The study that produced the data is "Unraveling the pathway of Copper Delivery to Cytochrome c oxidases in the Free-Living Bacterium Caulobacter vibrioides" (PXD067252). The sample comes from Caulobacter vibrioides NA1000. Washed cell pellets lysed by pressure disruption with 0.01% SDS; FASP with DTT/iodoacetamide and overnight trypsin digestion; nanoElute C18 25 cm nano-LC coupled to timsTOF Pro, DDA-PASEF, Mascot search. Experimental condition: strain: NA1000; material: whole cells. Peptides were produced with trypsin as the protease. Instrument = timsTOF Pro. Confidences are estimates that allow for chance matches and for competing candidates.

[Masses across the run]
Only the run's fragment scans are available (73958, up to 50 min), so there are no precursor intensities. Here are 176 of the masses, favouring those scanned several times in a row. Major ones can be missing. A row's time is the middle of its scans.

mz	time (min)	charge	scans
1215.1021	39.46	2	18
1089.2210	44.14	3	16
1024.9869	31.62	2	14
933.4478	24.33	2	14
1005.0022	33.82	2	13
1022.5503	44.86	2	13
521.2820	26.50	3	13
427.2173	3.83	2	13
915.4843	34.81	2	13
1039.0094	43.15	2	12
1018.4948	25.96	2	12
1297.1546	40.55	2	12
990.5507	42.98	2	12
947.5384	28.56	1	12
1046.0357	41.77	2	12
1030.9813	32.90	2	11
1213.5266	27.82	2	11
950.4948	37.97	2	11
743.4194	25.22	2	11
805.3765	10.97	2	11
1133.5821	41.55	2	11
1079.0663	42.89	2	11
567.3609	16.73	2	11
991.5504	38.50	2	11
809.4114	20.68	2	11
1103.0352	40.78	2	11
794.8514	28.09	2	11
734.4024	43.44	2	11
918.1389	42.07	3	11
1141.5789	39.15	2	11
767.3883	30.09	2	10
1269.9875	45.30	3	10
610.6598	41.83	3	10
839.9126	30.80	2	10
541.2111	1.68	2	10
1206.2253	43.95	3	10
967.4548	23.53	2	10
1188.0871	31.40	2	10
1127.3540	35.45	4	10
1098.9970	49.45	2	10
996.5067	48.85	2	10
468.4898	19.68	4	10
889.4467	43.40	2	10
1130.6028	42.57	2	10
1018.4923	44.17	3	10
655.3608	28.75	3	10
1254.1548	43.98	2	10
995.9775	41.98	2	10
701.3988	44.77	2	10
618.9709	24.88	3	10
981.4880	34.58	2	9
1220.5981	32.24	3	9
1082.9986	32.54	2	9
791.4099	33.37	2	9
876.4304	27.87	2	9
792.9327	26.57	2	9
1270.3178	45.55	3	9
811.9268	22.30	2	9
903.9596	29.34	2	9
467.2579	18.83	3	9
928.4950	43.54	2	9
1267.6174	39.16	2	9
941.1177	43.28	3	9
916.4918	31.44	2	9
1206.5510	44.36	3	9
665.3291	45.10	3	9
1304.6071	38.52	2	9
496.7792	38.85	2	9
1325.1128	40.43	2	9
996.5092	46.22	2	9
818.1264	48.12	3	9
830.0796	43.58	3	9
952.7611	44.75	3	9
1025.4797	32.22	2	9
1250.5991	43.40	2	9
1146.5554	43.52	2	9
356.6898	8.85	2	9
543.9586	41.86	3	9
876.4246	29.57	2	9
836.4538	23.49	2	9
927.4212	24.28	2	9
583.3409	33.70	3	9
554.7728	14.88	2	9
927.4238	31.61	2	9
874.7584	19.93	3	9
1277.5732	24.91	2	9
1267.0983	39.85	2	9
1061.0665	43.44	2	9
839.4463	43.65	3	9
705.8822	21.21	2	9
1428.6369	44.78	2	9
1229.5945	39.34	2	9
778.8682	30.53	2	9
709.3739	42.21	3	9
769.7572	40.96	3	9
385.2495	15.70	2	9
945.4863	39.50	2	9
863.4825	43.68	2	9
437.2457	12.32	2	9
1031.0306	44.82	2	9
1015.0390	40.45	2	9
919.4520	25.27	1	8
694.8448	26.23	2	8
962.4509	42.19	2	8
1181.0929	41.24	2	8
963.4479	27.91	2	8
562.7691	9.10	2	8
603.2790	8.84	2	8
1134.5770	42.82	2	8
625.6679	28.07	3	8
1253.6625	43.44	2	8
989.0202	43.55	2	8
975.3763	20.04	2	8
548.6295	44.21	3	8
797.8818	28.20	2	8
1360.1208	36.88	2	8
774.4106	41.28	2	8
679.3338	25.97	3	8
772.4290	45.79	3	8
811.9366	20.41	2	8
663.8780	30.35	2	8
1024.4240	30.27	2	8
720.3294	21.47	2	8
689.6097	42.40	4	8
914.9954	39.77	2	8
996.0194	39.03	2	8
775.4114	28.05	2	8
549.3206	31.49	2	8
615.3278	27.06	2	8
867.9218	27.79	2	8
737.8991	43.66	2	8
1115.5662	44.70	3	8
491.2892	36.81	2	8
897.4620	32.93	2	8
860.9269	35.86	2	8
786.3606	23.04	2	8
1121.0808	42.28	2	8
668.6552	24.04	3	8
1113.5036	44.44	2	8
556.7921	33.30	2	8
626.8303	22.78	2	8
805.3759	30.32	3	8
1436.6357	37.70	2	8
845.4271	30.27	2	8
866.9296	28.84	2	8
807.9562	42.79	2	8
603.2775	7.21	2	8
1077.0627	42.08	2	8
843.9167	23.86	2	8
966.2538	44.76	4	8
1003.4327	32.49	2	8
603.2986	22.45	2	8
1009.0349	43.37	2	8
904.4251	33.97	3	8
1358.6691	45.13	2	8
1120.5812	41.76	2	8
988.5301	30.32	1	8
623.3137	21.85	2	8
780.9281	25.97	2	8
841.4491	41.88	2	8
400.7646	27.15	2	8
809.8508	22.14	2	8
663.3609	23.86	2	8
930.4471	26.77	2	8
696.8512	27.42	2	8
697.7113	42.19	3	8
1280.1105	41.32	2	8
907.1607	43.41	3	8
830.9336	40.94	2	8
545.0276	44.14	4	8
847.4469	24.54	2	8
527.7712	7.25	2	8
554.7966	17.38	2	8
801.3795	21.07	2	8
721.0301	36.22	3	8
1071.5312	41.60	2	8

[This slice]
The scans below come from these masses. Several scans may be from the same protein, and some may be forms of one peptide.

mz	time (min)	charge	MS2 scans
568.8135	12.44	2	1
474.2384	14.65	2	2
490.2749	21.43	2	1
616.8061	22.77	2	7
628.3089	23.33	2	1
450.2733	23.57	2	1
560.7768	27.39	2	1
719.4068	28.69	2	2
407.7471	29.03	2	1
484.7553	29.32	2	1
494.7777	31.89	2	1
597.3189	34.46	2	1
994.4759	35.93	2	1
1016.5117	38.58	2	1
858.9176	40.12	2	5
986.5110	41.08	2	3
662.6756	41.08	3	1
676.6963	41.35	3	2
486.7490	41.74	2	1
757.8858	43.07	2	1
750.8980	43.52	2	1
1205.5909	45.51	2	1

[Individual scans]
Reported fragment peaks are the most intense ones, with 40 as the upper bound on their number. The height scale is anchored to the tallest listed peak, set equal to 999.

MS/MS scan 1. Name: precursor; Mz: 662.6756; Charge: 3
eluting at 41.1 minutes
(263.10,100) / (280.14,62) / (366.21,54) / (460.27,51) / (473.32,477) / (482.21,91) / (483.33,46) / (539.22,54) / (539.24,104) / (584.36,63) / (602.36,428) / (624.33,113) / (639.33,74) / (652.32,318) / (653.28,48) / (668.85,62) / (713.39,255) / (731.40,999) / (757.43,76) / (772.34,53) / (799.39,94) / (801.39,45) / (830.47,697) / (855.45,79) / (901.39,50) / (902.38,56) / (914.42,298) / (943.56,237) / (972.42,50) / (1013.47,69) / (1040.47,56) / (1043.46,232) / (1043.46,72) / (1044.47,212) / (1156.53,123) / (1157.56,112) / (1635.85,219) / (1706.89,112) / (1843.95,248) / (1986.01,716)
Identified fragments:
473.32 y4+
602.36 y5+ +E
731.40 y6+ +E
366.21 y6++
830.47 y7+ +V
943.56 y8+ +L
1635.85 y14+
1706.89 y15+ +A
1843.95 y16+ +H
280.14 b3+ +AAH
482.21 b5+ +AM
539.24 b6+ +G
652.32 b7+ +L
799.39 b8+ +F
914.42 b9+ +D
1043.46 b10+ +E
1156.53 b11+ +L
584.36 y5-H2O+
713.39 y6-H2O+
624.33 a7+
1986.01 precursor+
263.10 int(FD)
Peptide call: AAHAMGLFDELVEEGKLR - 99%

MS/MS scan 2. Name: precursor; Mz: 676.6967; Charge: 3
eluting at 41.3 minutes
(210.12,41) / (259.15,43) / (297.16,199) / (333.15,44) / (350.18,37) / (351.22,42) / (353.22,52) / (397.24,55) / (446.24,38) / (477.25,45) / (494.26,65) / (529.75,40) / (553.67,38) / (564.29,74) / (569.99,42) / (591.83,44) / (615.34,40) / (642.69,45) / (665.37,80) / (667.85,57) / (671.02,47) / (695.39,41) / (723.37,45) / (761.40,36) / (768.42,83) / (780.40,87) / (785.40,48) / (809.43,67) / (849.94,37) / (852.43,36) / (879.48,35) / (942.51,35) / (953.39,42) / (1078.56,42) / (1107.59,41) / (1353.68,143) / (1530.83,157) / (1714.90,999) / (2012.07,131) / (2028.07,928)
Identified fragments:
494.26 y4+
667.85 y11++
1530.83 y13+ +PV
809.43 y14++ +S
1714.90 y15+ +P
397.24 b8++
297.16 b3-NH3+
671.02 precursor-NH3+++
2028.07 precursor+
Peptide call: NAKPSPVVEEVIRDFAEK - 90%

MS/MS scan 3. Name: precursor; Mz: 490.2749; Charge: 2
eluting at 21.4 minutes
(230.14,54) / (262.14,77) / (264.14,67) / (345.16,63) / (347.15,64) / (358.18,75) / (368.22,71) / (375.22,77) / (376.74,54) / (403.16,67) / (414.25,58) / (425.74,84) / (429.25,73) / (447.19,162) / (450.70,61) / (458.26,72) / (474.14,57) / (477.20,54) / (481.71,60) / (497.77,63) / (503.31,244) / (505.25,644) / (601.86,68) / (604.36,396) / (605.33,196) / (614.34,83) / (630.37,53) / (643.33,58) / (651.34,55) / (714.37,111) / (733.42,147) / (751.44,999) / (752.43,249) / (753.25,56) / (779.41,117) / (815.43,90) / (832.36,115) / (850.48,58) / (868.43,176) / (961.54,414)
Identified fragments:
262.14 y2+ +DK
375.22 y3+ +L
503.31 y4+ +K
604.36 y5+ +T
751.44 y6+ +F
605.33 b5+
733.42 y6-H2O+
358.18 b3-H2O+
815.43 b7-H2O+
Peptide call: EVFTKLDK - 95%

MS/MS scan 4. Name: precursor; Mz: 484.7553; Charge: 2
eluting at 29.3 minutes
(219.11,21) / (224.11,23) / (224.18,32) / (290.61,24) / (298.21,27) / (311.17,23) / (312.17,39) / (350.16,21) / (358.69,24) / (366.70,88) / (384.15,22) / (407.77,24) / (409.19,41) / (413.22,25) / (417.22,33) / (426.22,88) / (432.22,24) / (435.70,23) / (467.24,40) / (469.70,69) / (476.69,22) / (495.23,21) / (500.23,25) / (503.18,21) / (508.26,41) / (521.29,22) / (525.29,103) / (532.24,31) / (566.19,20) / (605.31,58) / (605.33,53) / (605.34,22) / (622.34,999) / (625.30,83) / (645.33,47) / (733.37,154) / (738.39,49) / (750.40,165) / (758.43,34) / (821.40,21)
Identified fragments:
312.17 y2+ +HR
426.22 y3+ +N
525.29 y4+ +V
622.34 y5+ +P
750.40 y6+ +Q
219.11 b2+ +AF
409.19 y3-NH3+
508.26 y4-NH3+
605.31 y5-NH3+
733.37 y6-NH3+
311.17 int(PVN)
Peptide call: AFQPVNHR - 99%

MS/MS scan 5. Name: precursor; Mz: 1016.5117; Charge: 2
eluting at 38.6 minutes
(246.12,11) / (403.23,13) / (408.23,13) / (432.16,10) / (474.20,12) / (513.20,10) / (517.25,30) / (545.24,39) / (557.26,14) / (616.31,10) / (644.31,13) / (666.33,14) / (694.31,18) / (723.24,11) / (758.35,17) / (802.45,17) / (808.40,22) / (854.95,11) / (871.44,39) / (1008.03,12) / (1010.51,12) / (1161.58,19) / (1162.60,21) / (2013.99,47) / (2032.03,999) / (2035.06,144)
Identified fragments:
802.45 y7+
1161.58 y10+ +PFD
474.20 b4+
545.24 b5+ +A
644.31 b6+ +V
758.35 b7+ +N
871.44 b8+ +L
246.12 a2+
517.25 a5+
2032.03 precursor+
Peptide call: C(cam)IEAAVNLPFDEGLKAER - 90%

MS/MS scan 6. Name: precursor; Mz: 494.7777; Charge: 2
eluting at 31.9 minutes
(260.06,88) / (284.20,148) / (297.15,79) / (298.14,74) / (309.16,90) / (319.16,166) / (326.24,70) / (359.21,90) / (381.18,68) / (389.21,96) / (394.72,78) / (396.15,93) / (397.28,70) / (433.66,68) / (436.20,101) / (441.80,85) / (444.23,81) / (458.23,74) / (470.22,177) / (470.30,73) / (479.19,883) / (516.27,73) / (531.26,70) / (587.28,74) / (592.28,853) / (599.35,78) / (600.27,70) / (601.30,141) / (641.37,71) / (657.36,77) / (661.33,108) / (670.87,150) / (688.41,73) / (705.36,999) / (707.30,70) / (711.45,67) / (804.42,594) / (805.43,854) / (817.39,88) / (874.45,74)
Identified fragments:
319.16 y3+ +DGK
479.19 y4+ +C(cam)
592.28 y5+ +I
705.36 y6+ +L
804.42 y7+ +V
284.20 b3+ +AIV
397.28 b4+ +L
326.24 int(IVL)
Peptide call: AIVLIC(cam)DGK - 99%

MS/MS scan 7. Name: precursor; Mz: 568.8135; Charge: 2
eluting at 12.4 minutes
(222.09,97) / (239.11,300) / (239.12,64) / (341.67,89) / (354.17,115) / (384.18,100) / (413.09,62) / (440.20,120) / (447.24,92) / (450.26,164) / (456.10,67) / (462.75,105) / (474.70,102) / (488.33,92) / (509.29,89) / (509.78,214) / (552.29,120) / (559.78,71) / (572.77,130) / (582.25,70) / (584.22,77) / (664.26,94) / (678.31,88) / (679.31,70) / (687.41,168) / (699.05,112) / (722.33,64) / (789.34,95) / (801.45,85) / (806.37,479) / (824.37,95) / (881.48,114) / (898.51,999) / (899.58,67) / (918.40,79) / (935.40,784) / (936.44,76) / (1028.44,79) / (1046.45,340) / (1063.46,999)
Identified fragments:
687.41 y6+
801.45 y7+ +N
898.51 y8+ +P
239.11 b2+ +TH
881.48 y8-NH3+
509.29 y9-H2O++
509.78 y9-NH3++
Peptide call: THPNAEIAKR - 90%

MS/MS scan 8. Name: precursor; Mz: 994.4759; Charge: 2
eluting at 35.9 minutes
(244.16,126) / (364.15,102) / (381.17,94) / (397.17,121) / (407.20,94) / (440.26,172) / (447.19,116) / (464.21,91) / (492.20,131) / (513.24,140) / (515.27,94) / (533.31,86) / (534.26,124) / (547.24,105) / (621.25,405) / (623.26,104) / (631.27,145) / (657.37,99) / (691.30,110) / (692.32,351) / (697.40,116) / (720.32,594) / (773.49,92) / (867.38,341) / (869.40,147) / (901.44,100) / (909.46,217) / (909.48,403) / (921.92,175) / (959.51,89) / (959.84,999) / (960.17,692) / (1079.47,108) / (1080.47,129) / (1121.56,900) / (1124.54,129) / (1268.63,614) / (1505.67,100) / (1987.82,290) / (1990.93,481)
Identified fragments:
440.26 y4+
697.40 y7+ +GIS
909.48 y9+ +PD
1121.56 y11+ +PD
1268.63 y12+ +F
901.44 y17++
492.20 b5+
621.25 b6+ +E
720.32 b7+ +V
867.38 b8+ +F
1079.47 b10+ +PD
692.32 a7+
364.15 int(EAY)
1080.47 b10+ 13C
Peptide call: GEAYAEVFPDPDGISGHVK - 90%

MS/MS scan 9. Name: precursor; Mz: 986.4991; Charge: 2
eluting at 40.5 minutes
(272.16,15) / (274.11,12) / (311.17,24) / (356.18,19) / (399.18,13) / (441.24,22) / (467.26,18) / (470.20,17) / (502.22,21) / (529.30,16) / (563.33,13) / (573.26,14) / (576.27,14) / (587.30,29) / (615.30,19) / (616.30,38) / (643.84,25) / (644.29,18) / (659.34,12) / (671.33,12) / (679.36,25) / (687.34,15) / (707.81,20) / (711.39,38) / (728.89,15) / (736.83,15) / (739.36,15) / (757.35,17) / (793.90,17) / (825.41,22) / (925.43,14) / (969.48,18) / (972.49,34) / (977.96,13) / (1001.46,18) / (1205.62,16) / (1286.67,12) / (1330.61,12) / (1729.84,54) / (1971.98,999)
Identified fragments:
563.33 y4+
825.41 y6+ +DF
972.49 y7+ +F
1286.67 y10+ +ADK
643.84 y10++
679.36 y11++ +A
728.89 y12++ +V
1729.84 y15+ +SGE
615.30 b6+
739.36 b8-H2O+
587.30 a6+
977.96 precursor-NH3++
1971.98 precursor+
Peptide call: LESGEVAADKFDFQFLR - 90%

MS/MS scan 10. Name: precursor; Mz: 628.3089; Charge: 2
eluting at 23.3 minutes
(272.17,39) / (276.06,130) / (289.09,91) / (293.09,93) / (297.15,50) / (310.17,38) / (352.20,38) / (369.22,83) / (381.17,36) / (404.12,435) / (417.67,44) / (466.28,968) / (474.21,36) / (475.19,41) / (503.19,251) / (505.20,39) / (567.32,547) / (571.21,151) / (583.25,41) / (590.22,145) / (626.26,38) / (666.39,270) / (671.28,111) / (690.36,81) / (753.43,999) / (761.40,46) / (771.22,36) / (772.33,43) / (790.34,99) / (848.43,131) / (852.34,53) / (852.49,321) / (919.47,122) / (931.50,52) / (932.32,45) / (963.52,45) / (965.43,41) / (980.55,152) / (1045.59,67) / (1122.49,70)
Identified fragments:
272.17 y2+ +PR
369.22 y3+ +P
466.28 y4+ +P
567.32 y5+ +T
666.39 y6+ +V
753.43 y7+ +S
852.49 y8+ +V
980.55 y9+ +Q
276.06 b2+ +DC(cam)
404.12 b3+ +Q
503.19 b4+ +V
590.22 b5+ +S
790.34 b7+ +VT
352.20 y3-NH3+
963.52 y9-NH3+
671.28 b6-H2O+
772.33 b7-H2O+
475.19 a4+
Peptide call: DC(cam)QVSVTPPPR - 99%
Likely also present: HTHGTGC(cam)TLASAC(cam)AAGLAK (3+), giving y7+ 690.36, y8+ 761.40, y9+ 848.43, b8+ 852.34, y10+ 919.47, b9+ 965.43

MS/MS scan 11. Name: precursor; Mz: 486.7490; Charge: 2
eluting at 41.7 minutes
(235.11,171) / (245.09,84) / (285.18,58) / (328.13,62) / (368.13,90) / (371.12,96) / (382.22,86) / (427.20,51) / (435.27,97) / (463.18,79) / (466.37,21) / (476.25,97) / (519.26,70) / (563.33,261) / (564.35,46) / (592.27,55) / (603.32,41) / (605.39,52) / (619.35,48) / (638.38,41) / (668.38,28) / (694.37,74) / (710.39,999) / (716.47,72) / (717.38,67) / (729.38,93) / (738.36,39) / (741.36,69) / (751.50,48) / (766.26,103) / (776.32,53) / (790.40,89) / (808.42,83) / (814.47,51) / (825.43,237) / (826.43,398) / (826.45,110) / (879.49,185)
Identified fragments:
435.27 y3+ +FLR
563.33 y4+ +Q
710.39 y5+ +F
825.43 y6+ +D
245.09 b2-H2O+
235.11 a2+
Peptide call: FDFQFLR - 99%

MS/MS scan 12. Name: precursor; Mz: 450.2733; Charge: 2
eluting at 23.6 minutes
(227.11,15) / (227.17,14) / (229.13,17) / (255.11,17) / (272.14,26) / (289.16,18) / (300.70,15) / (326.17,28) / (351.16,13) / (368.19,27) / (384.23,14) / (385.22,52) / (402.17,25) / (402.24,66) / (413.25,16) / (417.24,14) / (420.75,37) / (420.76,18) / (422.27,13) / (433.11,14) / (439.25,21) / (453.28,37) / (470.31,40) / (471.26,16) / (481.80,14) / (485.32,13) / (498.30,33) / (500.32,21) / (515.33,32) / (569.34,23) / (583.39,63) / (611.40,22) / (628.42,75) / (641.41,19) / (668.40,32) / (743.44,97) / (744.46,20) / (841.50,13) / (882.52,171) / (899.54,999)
Identified fragments:
289.16 y3+ +GGR
402.24 y4+ +L
515.33 y5+ +I
628.42 y6+ +L
743.44 y7+ +D
272.14 b2+ +RD
385.22 b3+ +L
498.30 b4+ +I
611.40 b5+ +L
668.40 b6+ +G
384.23 y4-H2O+
255.11 b2-NH3+
368.19 b3-NH3+
470.31 a4+
583.39 a5+
899.54 precursor+
Peptide call: RDLILGGR - 99%

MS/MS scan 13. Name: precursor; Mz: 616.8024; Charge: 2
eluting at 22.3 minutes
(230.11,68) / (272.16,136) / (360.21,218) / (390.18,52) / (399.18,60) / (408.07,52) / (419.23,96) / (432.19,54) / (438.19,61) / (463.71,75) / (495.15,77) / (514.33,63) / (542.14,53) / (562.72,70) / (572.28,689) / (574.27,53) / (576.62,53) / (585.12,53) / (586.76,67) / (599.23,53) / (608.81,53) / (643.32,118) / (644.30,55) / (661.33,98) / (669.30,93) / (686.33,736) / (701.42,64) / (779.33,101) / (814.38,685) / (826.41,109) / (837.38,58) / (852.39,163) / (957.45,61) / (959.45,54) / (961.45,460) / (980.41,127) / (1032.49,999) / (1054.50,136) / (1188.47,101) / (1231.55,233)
Identified fragments:
360.21 y3+ +GQR
572.28 y5+ +PD
686.33 y6+ +N
814.38 y7+ +Q
961.45 y8+ +F
1032.49 y9+ +A
272.16 b3+ +TVA
419.23 b4+ +F
661.33 b6+ +QN
669.30 y6-NH3+
399.18 y7-NH3++
643.32 b6-H2O+
644.30 b6-NH3+
Peptide call: TVAFQNPDGQR - 99%

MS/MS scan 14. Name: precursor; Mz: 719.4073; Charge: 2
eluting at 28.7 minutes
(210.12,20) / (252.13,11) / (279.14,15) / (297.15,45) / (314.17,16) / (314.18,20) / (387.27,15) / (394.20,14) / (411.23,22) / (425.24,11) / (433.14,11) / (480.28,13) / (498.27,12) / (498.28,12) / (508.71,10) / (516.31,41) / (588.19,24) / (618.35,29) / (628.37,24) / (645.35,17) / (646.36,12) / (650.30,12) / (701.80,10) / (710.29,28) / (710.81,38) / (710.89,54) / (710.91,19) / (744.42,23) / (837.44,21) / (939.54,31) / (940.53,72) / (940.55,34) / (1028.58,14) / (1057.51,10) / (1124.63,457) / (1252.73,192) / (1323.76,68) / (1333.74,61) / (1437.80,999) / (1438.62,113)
Identified fragments:
387.27 y3+ +VIR
516.31 y4+ +E
645.35 y5+ +E
744.42 y6+ +V
940.55 y8+ +PV
1124.63 y10+ +PS
1252.73 y11+ +K
1323.76 y12+ +A
314.18 b3+ +NAK
411.23 b4+ +P
498.27 b5+ +S
618.35 y11-NH3++
297.15 b3-NH3+
710.89 precursor-NH3++
1437.80 precursor+
425.24 int(PVVE)
480.28 int(PSPVV)
Peptide call: NAKPSPVVEEVIR - 99%

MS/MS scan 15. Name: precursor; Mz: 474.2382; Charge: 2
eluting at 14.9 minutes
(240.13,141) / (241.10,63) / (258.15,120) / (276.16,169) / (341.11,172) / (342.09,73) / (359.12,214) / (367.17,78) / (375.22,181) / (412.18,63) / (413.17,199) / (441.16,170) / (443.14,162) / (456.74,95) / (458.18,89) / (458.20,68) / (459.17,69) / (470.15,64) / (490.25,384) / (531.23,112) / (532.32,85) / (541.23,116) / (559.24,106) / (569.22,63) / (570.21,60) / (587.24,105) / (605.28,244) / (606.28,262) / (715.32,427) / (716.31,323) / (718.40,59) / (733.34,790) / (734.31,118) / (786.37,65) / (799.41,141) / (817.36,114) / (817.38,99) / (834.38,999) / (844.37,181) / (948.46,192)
Identified fragments:
276.16 y2+ +EK
375.22 y3+ +V
490.25 y4+ +D
605.28 y5+ +D
733.34 y6+ +Q
367.17 y6++
834.38 y7+ +T
258.15 y2-H2O+
715.32 y6-H2O+
716.31 y6-NH3+
817.36 y7-NH3+
359.12 int(QDD)
459.17 int(DDVE)
Peptide call: LTQDDVEK - 99%

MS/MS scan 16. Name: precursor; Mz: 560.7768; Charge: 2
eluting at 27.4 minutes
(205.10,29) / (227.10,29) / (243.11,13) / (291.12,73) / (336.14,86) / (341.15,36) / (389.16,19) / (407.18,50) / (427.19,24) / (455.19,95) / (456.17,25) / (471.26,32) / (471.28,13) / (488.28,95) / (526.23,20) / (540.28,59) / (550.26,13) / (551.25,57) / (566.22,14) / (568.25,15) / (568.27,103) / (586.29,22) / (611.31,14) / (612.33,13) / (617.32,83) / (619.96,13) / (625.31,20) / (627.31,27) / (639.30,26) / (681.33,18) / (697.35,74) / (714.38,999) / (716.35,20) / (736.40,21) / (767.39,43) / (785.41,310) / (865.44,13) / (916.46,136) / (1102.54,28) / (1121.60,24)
Identified fragments:
488.28 y4+
617.32 y5+ +E
714.38 y6+ +P
785.41 y7+ +A
916.46 y8+ +M
205.10 b2+ +GF
336.14 b3+ +M
407.18 b4+ +A
471.26 y4-NH3+
697.35 y6-NH3+
389.16 b4-H2O+
227.10 int(PE)
341.15 int(PEN)
455.19 int(PENN)
568.27 int(PENNI)
Peptide call: GFMAPENNIK - 99%

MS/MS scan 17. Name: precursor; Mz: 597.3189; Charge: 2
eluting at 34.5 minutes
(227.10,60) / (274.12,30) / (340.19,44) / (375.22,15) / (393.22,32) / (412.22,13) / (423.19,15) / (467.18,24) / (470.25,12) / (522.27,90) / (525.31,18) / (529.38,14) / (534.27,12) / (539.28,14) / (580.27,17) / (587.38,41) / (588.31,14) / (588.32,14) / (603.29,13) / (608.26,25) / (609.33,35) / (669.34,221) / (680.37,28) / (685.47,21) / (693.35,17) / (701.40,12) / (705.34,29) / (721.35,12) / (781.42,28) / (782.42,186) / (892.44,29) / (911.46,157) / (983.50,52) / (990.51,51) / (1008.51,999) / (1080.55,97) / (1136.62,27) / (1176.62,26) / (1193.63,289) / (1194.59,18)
Identified fragments:
393.22 y3+ +AFR
522.27 y4+ +E
669.34 y5+ +F
782.42 y6+ +I
911.46 y7+ +E
1008.51 y8+ +P
1136.62 y9+ +K
412.22 b4+
525.31 b5+ +I
990.51 y8-H2O+
588.32 precursor-H2O++
1193.63 precursor+
227.10 int(PE)
340.19 int(PEI)
Peptide call: GKPEIFEAFR - 99%

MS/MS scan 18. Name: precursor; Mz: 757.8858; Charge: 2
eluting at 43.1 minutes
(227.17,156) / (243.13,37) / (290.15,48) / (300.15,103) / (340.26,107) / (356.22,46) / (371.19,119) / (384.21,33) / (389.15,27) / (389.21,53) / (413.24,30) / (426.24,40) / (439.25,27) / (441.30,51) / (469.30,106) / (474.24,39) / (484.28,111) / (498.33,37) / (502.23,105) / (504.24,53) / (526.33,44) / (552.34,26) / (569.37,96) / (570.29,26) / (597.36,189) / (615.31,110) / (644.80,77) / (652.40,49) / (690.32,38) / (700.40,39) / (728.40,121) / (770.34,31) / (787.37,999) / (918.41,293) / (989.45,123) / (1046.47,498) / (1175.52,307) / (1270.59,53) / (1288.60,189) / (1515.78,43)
Identified fragments:
290.15 y2+ +DR
389.21 y3+ +V
504.24 y4+ +D
690.32 y5+ +W
787.37 y6+ +P
918.41 y7+ +M
989.45 y8+ +A
1046.47 y9+ +G
1175.52 y10+ +E
1288.60 y11+ +L
644.80 y11++
227.17 b2+ +LI
340.26 b3+ +L
469.30 b4+ +E
526.33 b5+ +G
597.36 b6+ +A
728.40 b7+ +M
770.34 y6-NH3+
1270.59 y11-H2O+
441.30 a4+
498.33 a5+
569.37 a6+
700.40 a7+
243.13 int(LE)
300.15 int(LEG)
356.22 int(ILE)
371.19 int(LEGA)
389.15 int(EGAM)
413.24 int(ILEG)
Peptide call: LILEGAMPWDVDR - 99%

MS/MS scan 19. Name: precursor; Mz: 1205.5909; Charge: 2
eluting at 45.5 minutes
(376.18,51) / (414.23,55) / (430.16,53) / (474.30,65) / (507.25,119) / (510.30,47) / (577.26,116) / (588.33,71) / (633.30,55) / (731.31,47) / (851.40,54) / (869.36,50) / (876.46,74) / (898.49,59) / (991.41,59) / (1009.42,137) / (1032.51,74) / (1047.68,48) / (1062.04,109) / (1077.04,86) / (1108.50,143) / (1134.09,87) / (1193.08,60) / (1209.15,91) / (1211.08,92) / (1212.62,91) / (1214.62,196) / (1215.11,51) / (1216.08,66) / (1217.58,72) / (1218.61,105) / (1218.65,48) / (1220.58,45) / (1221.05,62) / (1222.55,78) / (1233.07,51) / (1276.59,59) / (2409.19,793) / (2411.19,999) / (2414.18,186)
Identified fragments:
376.18 b3+ +LFD
1009.42 b9+
1108.50 b10+ +V
991.41 b9-H2O+
Peptide call: LFDQEGDGFVLAYDPDISAPIK - 60%

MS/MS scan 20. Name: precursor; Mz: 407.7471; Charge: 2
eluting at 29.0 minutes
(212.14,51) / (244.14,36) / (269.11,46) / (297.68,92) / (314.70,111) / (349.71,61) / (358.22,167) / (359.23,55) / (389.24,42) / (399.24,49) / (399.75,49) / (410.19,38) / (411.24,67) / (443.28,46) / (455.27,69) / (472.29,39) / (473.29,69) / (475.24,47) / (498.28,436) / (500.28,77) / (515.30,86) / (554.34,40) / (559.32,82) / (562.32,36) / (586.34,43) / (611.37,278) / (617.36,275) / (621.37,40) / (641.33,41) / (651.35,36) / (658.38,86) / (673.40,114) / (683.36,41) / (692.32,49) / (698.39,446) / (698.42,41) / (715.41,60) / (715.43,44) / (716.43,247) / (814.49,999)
Identified fragments: none
Peptide call: unknown

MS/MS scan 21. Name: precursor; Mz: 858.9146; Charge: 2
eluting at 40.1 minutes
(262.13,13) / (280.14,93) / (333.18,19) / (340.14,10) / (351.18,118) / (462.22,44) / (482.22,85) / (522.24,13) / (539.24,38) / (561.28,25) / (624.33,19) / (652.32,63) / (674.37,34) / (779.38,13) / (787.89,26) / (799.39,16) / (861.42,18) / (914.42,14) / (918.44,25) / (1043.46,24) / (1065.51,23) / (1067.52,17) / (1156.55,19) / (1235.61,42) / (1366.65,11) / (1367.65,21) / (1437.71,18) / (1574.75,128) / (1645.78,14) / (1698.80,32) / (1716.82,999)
Relative to scan 1, the neutral mass is about 269.19 Da lighter. Recurring here: that scan's b3+, b5+, b6+, b7+, b8+, b9+, b10+ and b11+. Moved by the same mass: that scan's y5+ to 333.18 (y3+ here), y6+ to 462.22 (y4+ here), y7+ to 561.28 (y5+ here), y8+ to 674.37 (y6+ here), y14+ to 1366.65 (y12+ here).
Identified fragments:
333.18 y3+ +EGK
462.22 y4+ +E
561.28 y5+ +V
674.37 y6+ +L
918.44 y8+ +DE
1065.51 y9+ +F
1235.61 y11+ +GL
1366.65 y12+ +M
1437.71 y13+ +A
1574.75 y14+ +H
787.89 y14++
1645.78 y15+ +A
280.14 b3+ +AAH
351.18 b4+ +A
482.22 b5+ +M
539.24 b6+ +G
652.32 b7+ +L
799.39 b8+ +F
914.42 b9+ +D
1043.46 b10+ +E
522.24 b10++
1156.55 b11+ +L
262.13 b3-H2O+
624.33 a7+
1716.82 precursor+
Peptide call: AAHAMGLFDELVEEGK - 99%

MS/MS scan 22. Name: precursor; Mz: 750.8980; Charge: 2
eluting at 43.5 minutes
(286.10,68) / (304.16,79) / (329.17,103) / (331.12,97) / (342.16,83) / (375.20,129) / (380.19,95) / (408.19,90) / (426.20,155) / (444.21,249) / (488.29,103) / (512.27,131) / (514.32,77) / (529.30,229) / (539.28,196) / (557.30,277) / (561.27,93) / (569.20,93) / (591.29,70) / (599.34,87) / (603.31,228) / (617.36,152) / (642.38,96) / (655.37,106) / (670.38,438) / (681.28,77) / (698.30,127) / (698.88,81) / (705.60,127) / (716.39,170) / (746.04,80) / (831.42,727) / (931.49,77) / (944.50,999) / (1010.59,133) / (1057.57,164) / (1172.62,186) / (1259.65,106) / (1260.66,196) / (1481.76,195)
Identified fragments:
304.16 y2+ +ER
375.20 y3+ +A
488.29 y4+ +I
603.31 y5+ +D
716.39 y6+ +I
831.42 y7+ +D
944.50 y8+ +I
1057.57 y9+ +L
529.30 y9++
1172.62 y10+ +D
1259.65 y11+ +S
444.21 b5+
557.30 b6+ +L
670.38 b7+ +I
426.20 b5-H2O+
539.28 b6-H2O+
642.38 a7+
Peptide call: GAISDLIDIDIAER - 99%

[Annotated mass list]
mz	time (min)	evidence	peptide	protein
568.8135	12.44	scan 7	THPNAEIAKR	Conserved hypothetical membrane protein (A0A0H3CDJ6)
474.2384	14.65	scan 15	LTQDDVEK	fadJ
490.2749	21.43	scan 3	EVFTKLDK	fadJ
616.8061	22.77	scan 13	TVAFQNPDGQR	Glucosylceramidase (A0A0H3C8X1)
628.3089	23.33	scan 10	DC(cam)QVSVTPPPR	Conserved hypothetical membrane protein (A0A0H3CDJ6)
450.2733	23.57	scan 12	RDLILGGR	Conserved hypothetical membrane protein (A0A0H3CDJ6)
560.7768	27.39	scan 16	GFMAPENNIK	fadJ
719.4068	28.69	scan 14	NAKPSPVVEEVIR	fadJ
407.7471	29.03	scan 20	unknown	-
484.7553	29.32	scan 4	AFQPVNHR	Glycosyl transferase family protein (A0A0H3C700)
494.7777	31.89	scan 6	AIVLIC(cam)DGK	fadJ
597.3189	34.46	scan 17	GKPEIFEAFR	fadJ
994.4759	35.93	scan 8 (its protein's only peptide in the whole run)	GEAYAEVFPDPDGISGHVK	Polyketide cyclase/lipid transport protein (A0A0H3CB55) (rests on one peptide)
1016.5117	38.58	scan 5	C(cam)IEAAVNLPFDEGLKAER	fadJ
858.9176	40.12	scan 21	AAHAMGLFDELVEEGK	fadJ
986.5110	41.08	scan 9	LESGEVAADKFDFQFLR	Conserved hypothetical membrane protein (A0A0H3CDJ6)
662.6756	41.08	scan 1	AAHAMGLFDELVEEGKLR	fadJ
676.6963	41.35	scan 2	NAKPSPVVEEVIRDFAEK	fadJ
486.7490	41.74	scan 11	FDFQFLR	Conserved hypothetical membrane protein (A0A0H3CDJ6)
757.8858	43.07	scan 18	LILEGAMPWDVDR	fadJ
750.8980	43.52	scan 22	GAISDLIDIDIAER	2-hydroxy-6-oxo-6-phenylhexa-2,4-dienoate hydrolase (A0A0H3CDX7)
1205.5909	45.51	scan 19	LFDQEGDGFVLAYDPDISAPIK (uncertain)	2-hydroxy-6-oxo-6-phenylhexa-2,4-dienoate hydrolase (A0A0H3CDX7), if the peptide is right

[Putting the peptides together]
- Scans 1, 2, 3, 5, 6, 14, 15, 16, 17, 18 and 21: 11 peptides of Multifunctional fatty acid oxidation complex subunit alpha FadJ (fadJ, A0A0H3CEI3). These scans cover residues 56-64, 170-187, 219-228, 237-264, 360-367, 400-407, 504-516 and 576-593 of its 696 residues.
- Scans 7, 9, 10, 11 and 12: 5 peptides of Conserved hypothetical membrane protein (CCNA_03532, A0A0H3CDJ6). These scans cover residues 390-406, 422-431, 555-562 and 572-582 of its 582 residues.